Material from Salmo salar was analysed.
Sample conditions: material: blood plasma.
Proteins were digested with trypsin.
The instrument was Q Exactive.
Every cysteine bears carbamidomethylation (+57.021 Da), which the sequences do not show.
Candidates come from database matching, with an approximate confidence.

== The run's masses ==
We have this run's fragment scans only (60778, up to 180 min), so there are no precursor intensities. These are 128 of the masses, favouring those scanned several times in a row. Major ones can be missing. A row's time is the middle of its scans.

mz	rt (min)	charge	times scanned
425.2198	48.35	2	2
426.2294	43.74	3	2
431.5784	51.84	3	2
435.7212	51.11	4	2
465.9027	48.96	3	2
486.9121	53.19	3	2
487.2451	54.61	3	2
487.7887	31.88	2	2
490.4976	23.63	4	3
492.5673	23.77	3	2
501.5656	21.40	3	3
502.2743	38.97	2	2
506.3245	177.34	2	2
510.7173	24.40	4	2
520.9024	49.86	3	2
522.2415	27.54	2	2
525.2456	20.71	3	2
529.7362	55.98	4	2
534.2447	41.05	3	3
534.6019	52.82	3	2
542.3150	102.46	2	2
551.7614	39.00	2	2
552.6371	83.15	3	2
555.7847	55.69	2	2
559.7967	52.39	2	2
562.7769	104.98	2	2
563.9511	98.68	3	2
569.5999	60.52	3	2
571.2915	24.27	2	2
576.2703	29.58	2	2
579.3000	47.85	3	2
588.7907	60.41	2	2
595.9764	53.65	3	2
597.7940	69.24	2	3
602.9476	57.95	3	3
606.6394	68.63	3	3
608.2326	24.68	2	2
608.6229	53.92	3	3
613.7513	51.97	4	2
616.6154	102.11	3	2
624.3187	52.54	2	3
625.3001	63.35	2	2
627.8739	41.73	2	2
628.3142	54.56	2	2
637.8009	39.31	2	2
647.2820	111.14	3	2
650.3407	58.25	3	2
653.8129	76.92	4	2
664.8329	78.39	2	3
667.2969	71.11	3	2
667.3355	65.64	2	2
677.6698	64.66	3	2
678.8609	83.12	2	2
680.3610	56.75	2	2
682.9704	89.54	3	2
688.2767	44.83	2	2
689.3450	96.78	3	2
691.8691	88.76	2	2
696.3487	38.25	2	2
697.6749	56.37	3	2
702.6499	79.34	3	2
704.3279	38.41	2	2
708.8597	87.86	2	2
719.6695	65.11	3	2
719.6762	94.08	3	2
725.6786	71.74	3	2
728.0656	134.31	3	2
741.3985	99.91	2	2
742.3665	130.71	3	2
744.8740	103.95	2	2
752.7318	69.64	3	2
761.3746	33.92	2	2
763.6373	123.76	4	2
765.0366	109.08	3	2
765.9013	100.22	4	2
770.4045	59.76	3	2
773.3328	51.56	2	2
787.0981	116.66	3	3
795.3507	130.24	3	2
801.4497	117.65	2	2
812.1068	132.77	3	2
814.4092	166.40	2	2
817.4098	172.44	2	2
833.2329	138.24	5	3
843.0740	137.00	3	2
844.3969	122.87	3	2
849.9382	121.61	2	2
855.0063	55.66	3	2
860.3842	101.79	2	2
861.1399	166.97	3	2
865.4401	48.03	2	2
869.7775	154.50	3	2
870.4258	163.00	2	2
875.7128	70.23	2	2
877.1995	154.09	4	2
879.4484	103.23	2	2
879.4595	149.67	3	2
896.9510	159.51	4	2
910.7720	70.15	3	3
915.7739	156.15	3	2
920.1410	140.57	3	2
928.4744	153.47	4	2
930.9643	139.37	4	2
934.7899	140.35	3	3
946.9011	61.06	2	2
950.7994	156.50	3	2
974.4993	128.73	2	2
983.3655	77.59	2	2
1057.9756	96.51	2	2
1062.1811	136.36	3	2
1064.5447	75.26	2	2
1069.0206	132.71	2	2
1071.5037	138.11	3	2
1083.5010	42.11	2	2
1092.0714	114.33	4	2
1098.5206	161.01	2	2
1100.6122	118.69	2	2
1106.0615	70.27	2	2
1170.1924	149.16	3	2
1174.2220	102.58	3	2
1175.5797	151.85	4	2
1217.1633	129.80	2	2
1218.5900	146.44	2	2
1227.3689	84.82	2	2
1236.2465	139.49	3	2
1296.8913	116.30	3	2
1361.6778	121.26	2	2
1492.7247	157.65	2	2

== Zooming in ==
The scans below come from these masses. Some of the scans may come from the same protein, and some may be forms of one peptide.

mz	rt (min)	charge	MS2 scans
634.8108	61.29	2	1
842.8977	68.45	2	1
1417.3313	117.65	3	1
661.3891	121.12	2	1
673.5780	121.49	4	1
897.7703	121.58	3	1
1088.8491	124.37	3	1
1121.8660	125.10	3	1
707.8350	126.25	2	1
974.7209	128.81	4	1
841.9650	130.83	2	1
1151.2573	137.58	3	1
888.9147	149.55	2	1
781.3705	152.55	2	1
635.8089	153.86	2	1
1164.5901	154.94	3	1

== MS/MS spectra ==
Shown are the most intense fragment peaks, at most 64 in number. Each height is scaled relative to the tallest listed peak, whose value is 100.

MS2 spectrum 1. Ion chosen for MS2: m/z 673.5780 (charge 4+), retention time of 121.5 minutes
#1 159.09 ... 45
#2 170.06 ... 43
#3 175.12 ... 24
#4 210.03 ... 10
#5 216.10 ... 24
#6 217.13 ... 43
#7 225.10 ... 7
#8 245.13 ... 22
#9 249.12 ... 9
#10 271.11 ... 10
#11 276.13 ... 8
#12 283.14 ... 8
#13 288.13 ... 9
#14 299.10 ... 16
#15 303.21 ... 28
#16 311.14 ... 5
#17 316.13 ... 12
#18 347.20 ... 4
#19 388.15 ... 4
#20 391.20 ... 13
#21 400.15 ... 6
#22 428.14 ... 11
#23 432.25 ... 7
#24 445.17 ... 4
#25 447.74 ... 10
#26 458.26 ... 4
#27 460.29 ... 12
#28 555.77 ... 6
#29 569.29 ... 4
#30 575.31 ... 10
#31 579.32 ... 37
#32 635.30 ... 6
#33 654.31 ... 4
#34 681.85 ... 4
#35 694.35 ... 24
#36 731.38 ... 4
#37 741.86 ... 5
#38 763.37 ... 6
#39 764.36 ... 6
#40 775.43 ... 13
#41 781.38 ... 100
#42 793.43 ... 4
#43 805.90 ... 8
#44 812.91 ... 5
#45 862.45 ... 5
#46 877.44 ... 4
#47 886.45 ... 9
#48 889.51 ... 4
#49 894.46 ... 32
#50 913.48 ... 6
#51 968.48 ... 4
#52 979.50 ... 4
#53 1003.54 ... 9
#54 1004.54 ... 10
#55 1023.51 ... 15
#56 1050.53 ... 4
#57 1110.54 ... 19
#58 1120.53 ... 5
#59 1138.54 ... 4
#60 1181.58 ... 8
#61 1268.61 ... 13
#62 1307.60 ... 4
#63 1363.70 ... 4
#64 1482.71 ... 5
Assigned peaks: 159.09 immonium W; 175.12 y1; 276.13 int(FQ); 288.13 a2; 303.21 y2; 316.13 b2; 391.20 y6^2; 432.25 y3; 445.17 b3; 447.74 y7^2; 458.26 int(TLKD); 555.77 y9^2; 579.32 y4; 654.31 b10-17^2; 694.35 y5; 741.86 y13^2; 763.37 y6-18; 764.36 y6-17; 781.38 y6; 805.90 y14^2; 862.45 y15^2; 877.44 y7-17; 894.46 y7; 968.48 y17-17^2; 1023.51 y8; 1050.53 y18^2; 1110.54 y9; 1181.58 y10; 1268.61 y11; 1307.60 b10-17; 1482.71 y13
Best candidate: WEEFFQTLKDVSASEISDFEKR (confident)
Protein: Protein LEG1 homolog (LOC106607754, A0A1S3S853)

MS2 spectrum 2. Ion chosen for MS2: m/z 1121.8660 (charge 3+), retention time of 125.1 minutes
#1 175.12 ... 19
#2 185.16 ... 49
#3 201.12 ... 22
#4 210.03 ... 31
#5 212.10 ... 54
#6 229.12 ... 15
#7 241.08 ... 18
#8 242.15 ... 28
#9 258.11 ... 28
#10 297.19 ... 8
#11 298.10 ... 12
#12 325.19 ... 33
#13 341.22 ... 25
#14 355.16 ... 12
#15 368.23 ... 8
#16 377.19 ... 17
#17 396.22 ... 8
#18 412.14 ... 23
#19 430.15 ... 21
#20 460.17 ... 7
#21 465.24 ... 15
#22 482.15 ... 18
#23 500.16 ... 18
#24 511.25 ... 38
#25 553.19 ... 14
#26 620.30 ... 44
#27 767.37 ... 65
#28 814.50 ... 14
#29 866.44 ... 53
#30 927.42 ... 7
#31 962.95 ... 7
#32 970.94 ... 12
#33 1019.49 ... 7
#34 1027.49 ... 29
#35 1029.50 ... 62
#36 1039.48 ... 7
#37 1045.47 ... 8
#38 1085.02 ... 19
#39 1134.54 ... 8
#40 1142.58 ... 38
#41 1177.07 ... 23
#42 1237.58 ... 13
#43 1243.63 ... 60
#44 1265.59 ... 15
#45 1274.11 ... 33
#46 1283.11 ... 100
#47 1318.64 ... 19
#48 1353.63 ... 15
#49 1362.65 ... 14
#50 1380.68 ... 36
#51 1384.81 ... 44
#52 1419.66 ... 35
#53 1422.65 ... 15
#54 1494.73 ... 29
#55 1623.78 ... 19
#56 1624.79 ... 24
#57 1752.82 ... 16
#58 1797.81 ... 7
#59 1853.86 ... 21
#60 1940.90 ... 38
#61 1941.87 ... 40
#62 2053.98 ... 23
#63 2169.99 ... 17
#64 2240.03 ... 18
Assigned peaks: 175.12 y1; 185.16 a2; 201.12 int(LS); 212.10 int(PN); 229.12 int(DL); 242.15 int(LQ); 258.11 int(QE); 325.19 int(PNI); 341.22 b3; 377.19 y3; 396.22 int(APNI); 430.15 int(QEGD); 511.25 int(PNIAD); 620.30 y5; 767.37 y6; 866.44 y7; 970.94 y16^2; 1027.49 y17^2; 1029.50 y8; 1085.02 y18^2; 1142.58 y9; 1177.07 y20^2; 1243.63 y10; 1274.11 y22-17^2; 1380.68 y11; 1494.73 y12; 1623.78 y13; 1624.79 y13 M+1; 1752.82 y14; 1853.86 y15; 1940.90 y16; 2053.98 y17; 2240.03 y19
Best candidate: VLQEGDSAPNIADLSTEENHTLYVFGWMAR (confident)
Protein: Protein LEG1 homolog (LOC106607754, A0A1S3S853)

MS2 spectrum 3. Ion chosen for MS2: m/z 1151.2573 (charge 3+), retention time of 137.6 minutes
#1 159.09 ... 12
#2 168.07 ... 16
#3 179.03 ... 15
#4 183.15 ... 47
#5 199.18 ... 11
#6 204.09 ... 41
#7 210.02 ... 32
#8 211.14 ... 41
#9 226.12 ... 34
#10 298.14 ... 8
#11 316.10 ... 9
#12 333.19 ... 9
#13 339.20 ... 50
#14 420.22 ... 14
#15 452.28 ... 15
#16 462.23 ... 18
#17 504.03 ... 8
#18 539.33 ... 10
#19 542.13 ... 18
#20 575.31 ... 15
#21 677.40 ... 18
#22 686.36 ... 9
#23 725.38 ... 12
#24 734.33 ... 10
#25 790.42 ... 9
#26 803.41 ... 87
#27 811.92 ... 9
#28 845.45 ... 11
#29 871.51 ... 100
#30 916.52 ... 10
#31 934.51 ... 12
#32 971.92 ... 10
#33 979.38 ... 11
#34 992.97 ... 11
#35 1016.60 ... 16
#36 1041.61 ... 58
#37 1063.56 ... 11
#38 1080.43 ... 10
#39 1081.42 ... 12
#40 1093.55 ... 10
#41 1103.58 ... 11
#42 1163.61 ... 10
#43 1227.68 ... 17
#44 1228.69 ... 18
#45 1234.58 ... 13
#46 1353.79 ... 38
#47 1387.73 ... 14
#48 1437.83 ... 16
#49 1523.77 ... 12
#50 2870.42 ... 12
Assigned peaks: 159.09 immonium W; 199.18 a2; 333.19 y2; 339.20 int(PLQ); 420.22 y3; 452.28 b5-18; 686.36 b7; 871.51 y7; 1041.61 y9; 1163.61 b11; 1227.68 y10; 1228.69 y10 M+1; 1437.83 y12
Best candidate: ILVGSTDKFMASMGTNDSASPLWGLPLQLSWK picked at isotope +1 (likely); else ILVGSTDKFMASMGTN[Deamidated]DSASPLWGLPLQLSWK (unlikely)
Protein: Protein LEG1 homolog (LOC106607754, A0A1S3S853)

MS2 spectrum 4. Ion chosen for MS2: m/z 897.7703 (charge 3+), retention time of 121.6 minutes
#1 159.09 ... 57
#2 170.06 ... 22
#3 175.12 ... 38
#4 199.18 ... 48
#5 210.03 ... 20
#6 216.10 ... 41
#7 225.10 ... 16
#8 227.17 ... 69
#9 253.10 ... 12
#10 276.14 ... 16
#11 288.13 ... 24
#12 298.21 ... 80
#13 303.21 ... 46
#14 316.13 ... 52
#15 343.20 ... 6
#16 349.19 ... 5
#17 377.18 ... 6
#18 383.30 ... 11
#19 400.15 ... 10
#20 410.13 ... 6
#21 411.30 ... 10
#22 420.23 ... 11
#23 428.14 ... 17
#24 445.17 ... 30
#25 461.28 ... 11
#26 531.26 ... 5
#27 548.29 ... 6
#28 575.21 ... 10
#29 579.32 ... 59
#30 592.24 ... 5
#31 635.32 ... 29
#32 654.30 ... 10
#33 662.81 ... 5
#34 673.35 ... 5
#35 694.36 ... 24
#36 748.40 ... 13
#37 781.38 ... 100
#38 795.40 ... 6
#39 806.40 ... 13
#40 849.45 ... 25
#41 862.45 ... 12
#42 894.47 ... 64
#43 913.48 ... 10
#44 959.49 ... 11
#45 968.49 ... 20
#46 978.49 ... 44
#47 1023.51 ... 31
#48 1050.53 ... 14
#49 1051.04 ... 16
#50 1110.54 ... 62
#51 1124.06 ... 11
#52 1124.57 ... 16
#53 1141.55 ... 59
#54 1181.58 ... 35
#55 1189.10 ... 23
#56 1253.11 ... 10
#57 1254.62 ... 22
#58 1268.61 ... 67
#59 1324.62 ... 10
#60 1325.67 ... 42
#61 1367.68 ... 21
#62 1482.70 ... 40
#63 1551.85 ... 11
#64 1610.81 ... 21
Same neutral mass as scan 1, in a different charge state and at about the same time. The peaks in common include that scan's y7, y8, y9, y10, y11, y13, y15^2 and y18^2.
Assigned peaks: 159.09 immonium W; 175.12 y1; 276.14 int(FQ); 288.13 a2; 303.21 y2; 316.13 b2; 343.20 int(QTL); 377.18 int(FQT); 445.17 b3; 579.32 y4; 592.24 b4; 654.30 b10-17^2; 662.81 b10^2; 694.36 y5; 781.38 y6; 862.45 y15^2; 894.47 y7; 968.49 y17-17^2; 1023.51 y8; 1050.53 y18^2; 1110.54 y9; 1124.06 y19^2; 1124.57 y19^2 M+1; 1181.58 y10; 1253.11 y21^2; 1268.61 y11; 1324.62 b10; 1367.68 y12; 1482.70 y13; 1610.81 y14
Best candidate: WEEFFQTLKDVSASEISDFEKR (confident)
Protein: Protein LEG1 homolog (LOC106607754, A0A1S3S853)

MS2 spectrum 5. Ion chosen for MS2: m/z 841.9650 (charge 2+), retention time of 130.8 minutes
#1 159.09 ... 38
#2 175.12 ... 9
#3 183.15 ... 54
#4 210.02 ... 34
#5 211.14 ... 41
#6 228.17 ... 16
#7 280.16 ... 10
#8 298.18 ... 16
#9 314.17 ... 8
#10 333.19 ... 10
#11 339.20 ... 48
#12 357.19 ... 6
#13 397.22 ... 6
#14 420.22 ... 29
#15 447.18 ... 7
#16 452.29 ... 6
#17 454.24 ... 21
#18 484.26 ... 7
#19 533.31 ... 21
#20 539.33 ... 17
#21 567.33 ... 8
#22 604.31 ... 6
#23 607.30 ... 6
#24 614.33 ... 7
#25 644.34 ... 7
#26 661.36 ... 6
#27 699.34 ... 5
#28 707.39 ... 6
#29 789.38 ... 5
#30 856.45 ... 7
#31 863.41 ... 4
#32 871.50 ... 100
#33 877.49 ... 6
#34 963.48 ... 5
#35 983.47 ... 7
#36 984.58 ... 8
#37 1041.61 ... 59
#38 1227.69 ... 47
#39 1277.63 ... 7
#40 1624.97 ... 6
Assigned peaks: 159.09 immonium W; 183.15 int(PL-28); 211.14 int(PL); 280.16 int(SPL-18); 298.18 int(SPL); 333.19 y2; 339.20 int(PLQ); 357.19 int(LWG); 397.22 int(PLW); 420.22 y3; 452.29 int(LPLQ); 454.24 int(PLWG); 484.26 int(SPLW); 533.31 y4; 567.33 int(PLWGL); 644.34 y5-17; 661.36 y5; 699.34 b7; 871.50 y7; 984.58 y8; 1041.61 y9; 1227.69 y10
Best candidate: SASPLWGLPLQLSWK (confident)
Protein: Protein LEG1 homolog (LOC106607754, A0A1S3S853)

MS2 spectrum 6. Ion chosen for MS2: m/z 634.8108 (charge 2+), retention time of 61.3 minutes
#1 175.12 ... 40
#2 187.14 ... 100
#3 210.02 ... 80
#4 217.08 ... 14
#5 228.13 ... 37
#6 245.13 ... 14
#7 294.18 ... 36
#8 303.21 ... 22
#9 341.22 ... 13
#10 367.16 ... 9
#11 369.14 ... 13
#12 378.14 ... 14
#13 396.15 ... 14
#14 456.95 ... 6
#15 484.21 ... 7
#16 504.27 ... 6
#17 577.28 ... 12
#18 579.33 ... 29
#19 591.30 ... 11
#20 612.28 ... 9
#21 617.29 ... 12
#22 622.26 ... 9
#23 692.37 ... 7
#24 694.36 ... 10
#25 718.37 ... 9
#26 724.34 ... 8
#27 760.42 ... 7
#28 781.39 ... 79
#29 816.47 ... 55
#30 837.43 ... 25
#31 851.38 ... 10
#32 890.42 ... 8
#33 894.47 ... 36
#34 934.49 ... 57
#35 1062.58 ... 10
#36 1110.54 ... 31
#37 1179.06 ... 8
Against scan 1, the neutral mass is about 1422.68 Da lighter. Recurring here: that scan's y1, y2, y4, y5, y6, y7 and y9.
Assigned peaks: 175.12 y1; 303.21 y2; 579.33 y4; 591.30 y10^2; 694.36 y5; 781.39 y6; 894.47 y7; 1110.54 y9
Best candidate: SASEISDFEKR (confident)
Protein: Protein LEG1 homolog (LOC106607754, A0A1S3S853)

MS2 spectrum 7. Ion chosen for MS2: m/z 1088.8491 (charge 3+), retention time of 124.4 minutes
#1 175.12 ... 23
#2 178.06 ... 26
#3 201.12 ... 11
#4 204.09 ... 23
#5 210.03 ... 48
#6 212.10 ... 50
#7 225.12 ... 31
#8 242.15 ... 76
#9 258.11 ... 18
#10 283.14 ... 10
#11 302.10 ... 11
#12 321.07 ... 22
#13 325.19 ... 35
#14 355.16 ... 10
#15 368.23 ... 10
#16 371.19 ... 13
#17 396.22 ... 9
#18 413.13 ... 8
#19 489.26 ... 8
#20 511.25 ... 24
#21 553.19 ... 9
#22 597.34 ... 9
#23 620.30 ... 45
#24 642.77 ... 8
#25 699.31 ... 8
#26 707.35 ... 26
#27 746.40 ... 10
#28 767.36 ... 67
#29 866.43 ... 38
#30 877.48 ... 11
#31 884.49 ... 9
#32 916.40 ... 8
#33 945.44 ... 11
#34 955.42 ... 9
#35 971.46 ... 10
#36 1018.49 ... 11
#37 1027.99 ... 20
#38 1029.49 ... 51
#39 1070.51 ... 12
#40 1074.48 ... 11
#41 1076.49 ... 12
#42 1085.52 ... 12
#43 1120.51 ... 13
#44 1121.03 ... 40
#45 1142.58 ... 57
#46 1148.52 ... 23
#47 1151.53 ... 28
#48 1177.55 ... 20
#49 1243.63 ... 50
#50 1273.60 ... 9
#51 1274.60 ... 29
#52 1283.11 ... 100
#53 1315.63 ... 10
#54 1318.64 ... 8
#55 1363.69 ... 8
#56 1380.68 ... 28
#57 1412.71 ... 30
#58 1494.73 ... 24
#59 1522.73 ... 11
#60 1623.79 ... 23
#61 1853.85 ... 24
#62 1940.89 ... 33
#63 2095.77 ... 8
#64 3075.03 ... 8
Against scan 2, this peptide measures about 99.05 Da lighter. Recurring here: scan 2's y8, y9, y10, y11, y12, y13, y15 and y16.
Assigned peaks: 175.12 y1; 201.12 int(LS); 212.10 int(PN); 225.12 b2-17; 242.15 b2; 258.11 int(QE); 302.10 int(EGD); 325.19 int(PNI); 371.19 b3; 396.22 int(APNI); 511.25 int(PNIAD); 620.30 y5; 767.36 y6; 866.43 y7; 1018.49 y17-18^2; 1029.49 y8; 1076.49 y18-17^2; 1120.51 y19^2; 1142.58 y9; 1243.63 y10; 1273.60 y22-18^2; 1380.68 y11; 1494.73 y12; 1623.79 y13; 1853.85 y15; 1940.89 y16
Best candidate: LQEGDSAPNIADLSTEENHTLYVFGWMAR (confident)
Protein: Protein LEG1 homolog (LOC106607754, A0A1S3S853)

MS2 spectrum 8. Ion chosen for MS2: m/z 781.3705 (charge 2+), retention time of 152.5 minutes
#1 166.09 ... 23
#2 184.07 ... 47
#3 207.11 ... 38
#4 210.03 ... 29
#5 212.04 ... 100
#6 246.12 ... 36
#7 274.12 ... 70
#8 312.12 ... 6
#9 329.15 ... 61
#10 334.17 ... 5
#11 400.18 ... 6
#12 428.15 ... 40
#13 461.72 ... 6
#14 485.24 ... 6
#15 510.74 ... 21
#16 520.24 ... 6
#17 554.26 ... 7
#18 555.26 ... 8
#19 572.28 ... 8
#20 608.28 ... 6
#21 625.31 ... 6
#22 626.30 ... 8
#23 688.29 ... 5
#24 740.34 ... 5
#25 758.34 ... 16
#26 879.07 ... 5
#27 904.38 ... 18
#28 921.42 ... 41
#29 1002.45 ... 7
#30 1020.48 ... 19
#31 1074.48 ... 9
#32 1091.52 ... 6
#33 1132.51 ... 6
Assigned peaks: 166.09 y1; 246.12 a2; 274.12 b2; 329.15 y2; 334.17 int(YVA); 400.18 y3; 554.26 b5-18; 555.26 b5-17; 572.28 b5; 625.31 b6-18; 626.30 b6-17; 740.34 b7-18; 758.34 b7; 904.38 b8-17; 921.42 b8; 1002.45 b9-18; 1020.48 b9; 1074.48 b10-17; 1091.52 b10
Best candidate: SWLNAADYVAAAYF (confident)
Protein: Protein LEG1 homolog (LOC106607754, A0A1S3S853)

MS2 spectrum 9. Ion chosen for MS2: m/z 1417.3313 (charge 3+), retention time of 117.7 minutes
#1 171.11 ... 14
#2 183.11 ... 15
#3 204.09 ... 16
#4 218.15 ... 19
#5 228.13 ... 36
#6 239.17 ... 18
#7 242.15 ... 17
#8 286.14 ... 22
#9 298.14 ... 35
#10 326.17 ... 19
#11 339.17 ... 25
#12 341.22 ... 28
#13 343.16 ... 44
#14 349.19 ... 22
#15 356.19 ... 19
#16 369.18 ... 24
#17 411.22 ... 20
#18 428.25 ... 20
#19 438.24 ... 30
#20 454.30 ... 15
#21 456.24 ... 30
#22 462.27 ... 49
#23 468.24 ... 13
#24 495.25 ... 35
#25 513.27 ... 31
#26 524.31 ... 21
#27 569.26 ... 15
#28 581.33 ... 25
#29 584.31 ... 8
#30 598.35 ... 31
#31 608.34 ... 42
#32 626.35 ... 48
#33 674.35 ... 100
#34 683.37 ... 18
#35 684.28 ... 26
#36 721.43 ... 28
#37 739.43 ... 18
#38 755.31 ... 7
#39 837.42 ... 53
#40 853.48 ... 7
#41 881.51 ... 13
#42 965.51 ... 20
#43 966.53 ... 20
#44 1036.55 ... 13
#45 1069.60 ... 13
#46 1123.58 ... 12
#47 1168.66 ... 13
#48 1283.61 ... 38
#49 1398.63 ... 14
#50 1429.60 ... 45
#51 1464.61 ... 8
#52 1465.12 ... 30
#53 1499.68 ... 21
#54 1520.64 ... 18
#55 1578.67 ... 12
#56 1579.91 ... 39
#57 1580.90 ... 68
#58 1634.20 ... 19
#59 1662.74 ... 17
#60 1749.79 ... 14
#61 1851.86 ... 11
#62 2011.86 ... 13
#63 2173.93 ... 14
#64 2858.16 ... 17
Assigned peaks: 171.11 b2; 218.15 y2; 228.13 int(QV); 242.15 int(IQ); 286.14 int(IGD); 298.14 int(PAE); 326.17 int(PDL); 341.22 b4; 343.16 int(IGDG); 349.19 y3; 356.19 int(QVQ); 369.18 int(APAE); 428.25 a5; 438.24 b5-18; 454.30 int(LIQV); 456.24 b5; 462.27 y4; 495.25 b6-18; 513.27 b6; 569.26 int(PAEAAE); 598.35 a7; 608.34 b7-18; 626.35 b7; 674.35 y6; 721.43 b8-18; 739.43 b8; 837.42 y7; 965.51 y8; 1036.55 y9; 1123.58 y10; 1283.61 y11; 1398.63 y12; 1464.61 y26^2; 1499.68 y13; 1662.74 y14; 1749.79 y15; 2173.93 y18
Best candidate: GLIGDGLIQVQVQAPAEAAEDYCTSYTDCSAKYPDLMAK picked at isotope +1 (likely); else GLIGDGLIQVQVQ[Deamidated]APAEAAEDYCTSYTDCSAKYPDLMAK (unlikely)
Protein: Protein LEG1 homolog (LOC106607754, A0A1S3S853)

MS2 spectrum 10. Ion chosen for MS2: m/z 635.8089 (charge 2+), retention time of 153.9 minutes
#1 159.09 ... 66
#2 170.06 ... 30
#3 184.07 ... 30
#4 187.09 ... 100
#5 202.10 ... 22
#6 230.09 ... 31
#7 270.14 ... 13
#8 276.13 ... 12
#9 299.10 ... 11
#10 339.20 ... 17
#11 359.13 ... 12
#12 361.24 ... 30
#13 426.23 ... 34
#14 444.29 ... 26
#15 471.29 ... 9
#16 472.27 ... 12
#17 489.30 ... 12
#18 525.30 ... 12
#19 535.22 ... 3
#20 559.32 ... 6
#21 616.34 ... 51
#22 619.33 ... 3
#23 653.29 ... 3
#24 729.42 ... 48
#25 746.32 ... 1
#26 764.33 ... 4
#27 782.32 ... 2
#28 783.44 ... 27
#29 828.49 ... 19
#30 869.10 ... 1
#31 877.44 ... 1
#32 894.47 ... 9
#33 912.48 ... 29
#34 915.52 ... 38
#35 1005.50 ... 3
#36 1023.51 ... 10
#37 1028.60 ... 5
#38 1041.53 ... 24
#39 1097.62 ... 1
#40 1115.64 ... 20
Assigned peaks: 159.09 immonium W; 202.10 a1; 230.09 b1; 359.13 b2; 361.24 y3; 471.29 y4-18; 472.27 y4-17; 489.30 y4; 783.44 y6; 894.47 y7-18; 912.48 y7; 1023.51 y8-18; 1041.53 y8
Best candidate: [Carbamyl]-WEEFFQTLK (probable)
Protein: Protein LEG1 homolog (LOC106607754, A0A1S3S853)

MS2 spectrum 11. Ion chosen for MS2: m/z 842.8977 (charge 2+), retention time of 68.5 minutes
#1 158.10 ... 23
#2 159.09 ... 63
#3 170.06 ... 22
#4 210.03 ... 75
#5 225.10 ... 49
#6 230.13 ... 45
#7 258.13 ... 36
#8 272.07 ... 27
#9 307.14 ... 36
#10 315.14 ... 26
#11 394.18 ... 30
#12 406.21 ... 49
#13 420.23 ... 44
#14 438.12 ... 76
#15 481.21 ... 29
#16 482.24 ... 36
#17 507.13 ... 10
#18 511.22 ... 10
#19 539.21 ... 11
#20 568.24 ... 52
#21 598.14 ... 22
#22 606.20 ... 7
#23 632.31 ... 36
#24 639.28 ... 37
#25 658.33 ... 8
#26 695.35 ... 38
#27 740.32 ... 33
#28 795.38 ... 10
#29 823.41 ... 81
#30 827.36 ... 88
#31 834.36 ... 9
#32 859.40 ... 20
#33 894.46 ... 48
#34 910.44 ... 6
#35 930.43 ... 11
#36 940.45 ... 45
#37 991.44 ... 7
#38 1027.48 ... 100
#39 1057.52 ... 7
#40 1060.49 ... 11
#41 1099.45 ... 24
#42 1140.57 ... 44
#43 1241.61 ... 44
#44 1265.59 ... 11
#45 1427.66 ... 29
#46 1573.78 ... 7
Assigned peaks: 159.09 immonium W; 230.13 a2; 258.13 b2; 307.14 y2; 315.14 b3; 394.18 y3; 481.21 y4; 568.24 y5; 639.28 y6; 658.33 b6; 740.32 y7; 827.36 y8; 940.45 y9; 1027.48 y10; 1140.57 y11; 1241.61 y12; 1427.66 y14
Best candidate: WAGETLSLSTASSSCK (confident)
Protein: Protein LEG1 homolog (LOC106607754, A0A1S3S853)

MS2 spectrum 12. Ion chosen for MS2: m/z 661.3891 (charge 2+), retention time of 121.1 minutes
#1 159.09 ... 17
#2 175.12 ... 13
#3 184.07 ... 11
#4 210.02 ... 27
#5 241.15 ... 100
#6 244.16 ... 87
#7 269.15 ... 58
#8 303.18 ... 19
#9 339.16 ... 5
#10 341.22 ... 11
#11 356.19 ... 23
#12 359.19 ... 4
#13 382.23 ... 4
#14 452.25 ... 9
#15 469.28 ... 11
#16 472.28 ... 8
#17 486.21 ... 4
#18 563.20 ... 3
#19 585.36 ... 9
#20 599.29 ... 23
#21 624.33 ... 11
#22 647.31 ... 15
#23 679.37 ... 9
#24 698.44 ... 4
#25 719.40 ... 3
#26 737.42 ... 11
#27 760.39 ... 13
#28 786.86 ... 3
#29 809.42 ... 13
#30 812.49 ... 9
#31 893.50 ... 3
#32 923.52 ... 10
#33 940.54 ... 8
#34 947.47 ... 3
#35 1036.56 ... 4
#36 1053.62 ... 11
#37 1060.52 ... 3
Assigned peaks: 241.15 a2; 244.16 y2; 269.15 b2; 341.22 int(NLI); 356.19 int(LQN); 359.19 y3; 382.23 b3; 469.28 int(LLQN); 472.28 y4; 585.36 y5; 624.33 b5; 698.44 y6; 719.40 b6-18; 737.42 b6; 812.49 y7; 923.52 y8-17; 940.54 y8; 1053.62 y9
Best candidate: [Delta:H(2)C(2)]-ELLQNLILDPK (probable)
Protein: Protein LEG1 homolog (LOC106607754, A0A1S3S853)

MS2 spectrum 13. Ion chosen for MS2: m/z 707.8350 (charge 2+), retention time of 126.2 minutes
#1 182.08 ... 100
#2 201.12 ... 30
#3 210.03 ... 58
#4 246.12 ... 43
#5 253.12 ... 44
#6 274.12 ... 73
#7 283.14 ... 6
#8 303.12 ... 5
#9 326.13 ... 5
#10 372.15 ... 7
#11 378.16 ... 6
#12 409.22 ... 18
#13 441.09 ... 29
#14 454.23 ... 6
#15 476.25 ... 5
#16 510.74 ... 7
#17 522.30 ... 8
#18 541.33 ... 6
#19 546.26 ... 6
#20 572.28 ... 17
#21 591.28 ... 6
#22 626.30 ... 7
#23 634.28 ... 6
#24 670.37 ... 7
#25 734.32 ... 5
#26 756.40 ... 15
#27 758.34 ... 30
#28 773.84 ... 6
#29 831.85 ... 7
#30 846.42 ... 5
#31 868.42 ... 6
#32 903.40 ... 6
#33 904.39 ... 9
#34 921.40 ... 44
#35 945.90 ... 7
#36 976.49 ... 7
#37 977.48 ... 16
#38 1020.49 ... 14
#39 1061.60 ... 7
Relative to scan 8, this peptide measures about 147.07 Da lighter. The peaks in common include that scan's b2, b5, b7, b8 and b9. Shifted by that mass: that scan's y2 to 182.08 (y1 here), y3 to 253.12 (y2 here).
Assigned peaks: 182.08 y1; 246.12 a2; 253.12 y2; 274.12 b2; 372.15 int(NAAD); 378.16 int(DYV); 572.28 b5; 626.30 b6-17; 758.34 b7; 903.40 b8-18; 904.39 b8-17; 921.40 b8; 1020.49 b9
Best candidate: SWLNAADYVAAAY (confident)
Protein: Protein LEG1 homolog (LOC106607754, A0A1S3S853)

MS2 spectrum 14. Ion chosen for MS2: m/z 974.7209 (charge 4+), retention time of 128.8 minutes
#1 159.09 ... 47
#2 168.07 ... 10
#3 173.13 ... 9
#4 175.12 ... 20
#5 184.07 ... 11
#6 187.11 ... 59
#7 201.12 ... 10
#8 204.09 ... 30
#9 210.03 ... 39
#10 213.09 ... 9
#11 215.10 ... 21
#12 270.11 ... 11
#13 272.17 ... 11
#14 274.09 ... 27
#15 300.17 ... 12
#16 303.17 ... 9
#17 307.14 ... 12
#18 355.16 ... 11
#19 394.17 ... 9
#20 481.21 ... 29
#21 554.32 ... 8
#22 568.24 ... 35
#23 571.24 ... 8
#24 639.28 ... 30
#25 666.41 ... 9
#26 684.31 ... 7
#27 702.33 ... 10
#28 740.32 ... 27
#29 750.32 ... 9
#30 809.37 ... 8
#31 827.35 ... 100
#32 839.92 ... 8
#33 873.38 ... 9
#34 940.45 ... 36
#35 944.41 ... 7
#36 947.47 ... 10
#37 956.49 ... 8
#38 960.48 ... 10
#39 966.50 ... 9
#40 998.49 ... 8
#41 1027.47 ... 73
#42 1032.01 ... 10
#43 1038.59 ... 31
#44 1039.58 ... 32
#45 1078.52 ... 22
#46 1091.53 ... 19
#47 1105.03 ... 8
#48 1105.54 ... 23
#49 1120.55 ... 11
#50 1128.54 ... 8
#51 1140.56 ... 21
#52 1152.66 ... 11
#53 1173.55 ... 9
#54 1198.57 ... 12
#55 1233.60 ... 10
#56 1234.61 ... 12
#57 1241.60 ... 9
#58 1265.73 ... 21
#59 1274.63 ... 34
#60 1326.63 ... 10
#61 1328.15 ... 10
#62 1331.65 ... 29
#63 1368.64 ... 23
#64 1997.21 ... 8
Assigned peaks: 159.09 immonium W; 173.13 int(IS-28); 187.11 a2; 201.12 int(IS); 215.10 b2; 307.14 y2; 355.16 b4-18; 394.17 y3; 481.21 y4; 568.24 y5; 571.24 b6-18; 639.28 y6; 684.31 b7-18; 702.33 b7; 740.32 y7; 827.35 y8; 940.45 y9; 1027.47 y10; 1105.03 b20^2; 1105.54 b20^2 M+1; 1140.56 y11; 1233.60 b22^2; 1241.60 y12; 1326.63 b24^2; 1368.64 b25-17^2
Best candidate: DVSASEISDFEKRDQILGAFWAGETLSLSTASSSCK picked at isotope +3 (probable)
Protein: Protein LEG1 homolog (LOC106607754, A0A1S3S853)

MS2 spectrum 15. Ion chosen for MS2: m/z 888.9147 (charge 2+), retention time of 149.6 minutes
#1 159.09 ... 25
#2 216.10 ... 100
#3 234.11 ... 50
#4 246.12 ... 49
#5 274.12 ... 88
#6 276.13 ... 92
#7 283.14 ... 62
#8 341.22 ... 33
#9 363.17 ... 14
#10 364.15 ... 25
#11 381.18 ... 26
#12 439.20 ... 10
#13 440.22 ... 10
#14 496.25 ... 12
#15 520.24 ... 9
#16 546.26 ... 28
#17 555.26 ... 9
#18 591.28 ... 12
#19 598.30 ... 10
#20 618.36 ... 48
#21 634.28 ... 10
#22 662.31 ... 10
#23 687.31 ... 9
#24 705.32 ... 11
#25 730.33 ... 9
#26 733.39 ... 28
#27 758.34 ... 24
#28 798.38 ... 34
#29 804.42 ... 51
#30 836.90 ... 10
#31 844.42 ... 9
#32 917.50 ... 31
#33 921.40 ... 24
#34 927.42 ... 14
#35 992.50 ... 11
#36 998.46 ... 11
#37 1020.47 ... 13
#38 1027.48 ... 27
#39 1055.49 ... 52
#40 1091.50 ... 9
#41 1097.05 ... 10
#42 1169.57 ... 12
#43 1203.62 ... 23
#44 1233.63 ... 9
Relative to scan 8, the neutral mass is about 215.09 Da heavier. The peaks in common include that scan's b2, b7, b8 and b9. Moved by the same mass: scan 8's y1 to 381.18 (y3 here).
Assigned peaks: 159.09 immonium W; 216.10 y2-18; 234.11 y2; 246.12 a2; 274.12 b2; 363.17 y3-18; 364.15 y3-17; 381.18 y3; 555.26 b5-17; 758.34 b7; 921.40 b8; 1020.47 b9; 1091.50 b10
Best candidate: SWLNAADYVAAAYFQS (probable)
Protein: Protein LEG1 homolog (LOC106607754, A0A1S3S853)

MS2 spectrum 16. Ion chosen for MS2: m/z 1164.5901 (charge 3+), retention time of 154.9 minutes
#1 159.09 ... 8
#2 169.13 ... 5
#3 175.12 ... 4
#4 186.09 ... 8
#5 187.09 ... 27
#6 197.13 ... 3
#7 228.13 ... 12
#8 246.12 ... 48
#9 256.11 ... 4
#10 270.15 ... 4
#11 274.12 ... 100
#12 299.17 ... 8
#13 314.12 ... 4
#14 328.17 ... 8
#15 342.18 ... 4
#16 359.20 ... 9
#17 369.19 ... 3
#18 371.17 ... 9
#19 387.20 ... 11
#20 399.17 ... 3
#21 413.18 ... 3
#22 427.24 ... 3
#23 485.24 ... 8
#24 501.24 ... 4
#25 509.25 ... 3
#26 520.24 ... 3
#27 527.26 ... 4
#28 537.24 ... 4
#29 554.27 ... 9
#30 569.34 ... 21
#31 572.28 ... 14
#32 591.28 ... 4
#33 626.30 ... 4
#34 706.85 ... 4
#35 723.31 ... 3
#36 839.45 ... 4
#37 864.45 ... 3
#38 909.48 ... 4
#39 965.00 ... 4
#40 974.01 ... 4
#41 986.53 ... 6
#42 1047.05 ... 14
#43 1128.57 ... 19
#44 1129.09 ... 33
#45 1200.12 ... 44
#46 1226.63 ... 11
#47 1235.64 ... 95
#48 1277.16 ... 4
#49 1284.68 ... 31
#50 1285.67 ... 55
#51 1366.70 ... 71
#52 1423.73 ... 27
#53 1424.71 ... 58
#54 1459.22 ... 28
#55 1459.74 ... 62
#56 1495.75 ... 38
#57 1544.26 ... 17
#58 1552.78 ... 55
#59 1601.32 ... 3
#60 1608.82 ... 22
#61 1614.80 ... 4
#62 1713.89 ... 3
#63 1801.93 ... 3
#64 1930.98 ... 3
Assigned peaks: 159.09 immonium W; 175.12 y1; 186.09 int(NA); 228.13 y4-17^2; 246.12 a2; 256.11 b2-18; 274.12 b2; 299.17 int(LNA); 342.18 y3-17; 359.20 y3; 369.19 b3-18; 387.20 b3; 501.24 b4; 554.27 b5-18; 569.34 y5; 572.28 b5; 626.30 b6-17; 839.45 y7-17; 909.48 y16^2; 965.00 y17-18^2; 974.01 y17^2; 986.53 y8-17; 1129.09 y19^2; 1200.12 y21^2; 1226.63 y22-18^2; 1235.64 y22^2; 1366.70 y24^2; 1459.74 y26^2; 1608.82 y29^2; 1614.80 b29^2; 1713.89 y15-17
Best candidate: SWLNAADYVAAAYFQ[Deamidated]SSLNNSVLFMRPLPSR picked at isotope +2 (possible); else SWLNAADYVAAAYFQSSLNN[Deamidated]SVLFMRPLPSR picked at isotope +2 (unlikely); else SWLNAADYVAAAYFQSSLN[Deamidated]NSVLFMRPLPSR picked at isotope +2 (unlikely); else SWLNAADYVAAAYFQSSLNNSVLFMRPLPSR picked at isotope +3 (unlikely)
Protein: Protein LEG1 homolog (LOC106607754, A0A1S3S853)

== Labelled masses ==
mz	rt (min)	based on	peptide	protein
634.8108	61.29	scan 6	SASEISDFEKR	Protein LEG1 homolog (A0A1S3S853)
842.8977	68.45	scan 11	WAGETLSLSTASSSCK	Protein LEG1 homolog (A0A1S3S853)
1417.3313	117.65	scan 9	GLIGDGLIQVQVQAPAEAAEDYCTSYTDCSAKYPDLMAK picked at isotope +1 (uncertain)	Protein LEG1 homolog (A0A1S3S853)
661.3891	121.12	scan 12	[Delta:H(2)C(2)]-ELLQNLILDPK	Protein LEG1 homolog (A0A1S3S853)
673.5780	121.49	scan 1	WEEFFQTLKDVSASEISDFEKR	Protein LEG1 homolog (A0A1S3S853)
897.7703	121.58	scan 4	WEEFFQTLKDVSASEISDFEKR	Protein LEG1 homolog (A0A1S3S853)
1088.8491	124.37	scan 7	LQEGDSAPNIADLSTEENHTLYVFGWMAR	Protein LEG1 homolog (A0A1S3S853)
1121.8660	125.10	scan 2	VLQEGDSAPNIADLSTEENHTLYVFGWMAR	Protein LEG1 homolog (A0A1S3S853)
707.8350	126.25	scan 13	SWLNAADYVAAAY	Protein LEG1 homolog (A0A1S3S853)
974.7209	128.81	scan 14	DVSASEISDFEKRDQILGAFWAGETLSLSTASSSCK picked at isotope +3	Protein LEG1 homolog (A0A1S3S853)
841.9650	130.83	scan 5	SASPLWGLPLQLSWK	Protein LEG1 homolog (A0A1S3S853)
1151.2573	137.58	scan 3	ILVGSTDKFMASMGTNDSASPLWGLPLQLSWK picked at isotope +1 (uncertain)	Protein LEG1 homolog (A0A1S3S853)
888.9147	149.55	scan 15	SWLNAADYVAAAYFQS	Protein LEG1 homolog (A0A1S3S853)
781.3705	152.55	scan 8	SWLNAADYVAAAYF	Protein LEG1 homolog (A0A1S3S853)
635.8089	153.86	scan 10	[Carbamyl]-WEEFFQTLK	Protein LEG1 homolog (A0A1S3S853)
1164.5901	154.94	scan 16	SWLNAADYVAAAYFQ[Deamidated]SSLNNSVLFMRPLPSR picked at isotope +2 (uncertain)	Protein LEG1 homolog (A0A1S3S853)

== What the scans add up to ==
- Scans 1, 2, 3, 4, 5, 6, 7, 8, 9, 10, 11, 12, 13, 14, 15 and 16: 15 peptides of Protein LEG1 homolog (LOC106607754, A0A1S3S853). These scans cover residues 64-95, 144-227, 243-303 and 331-341 of its 363 residues.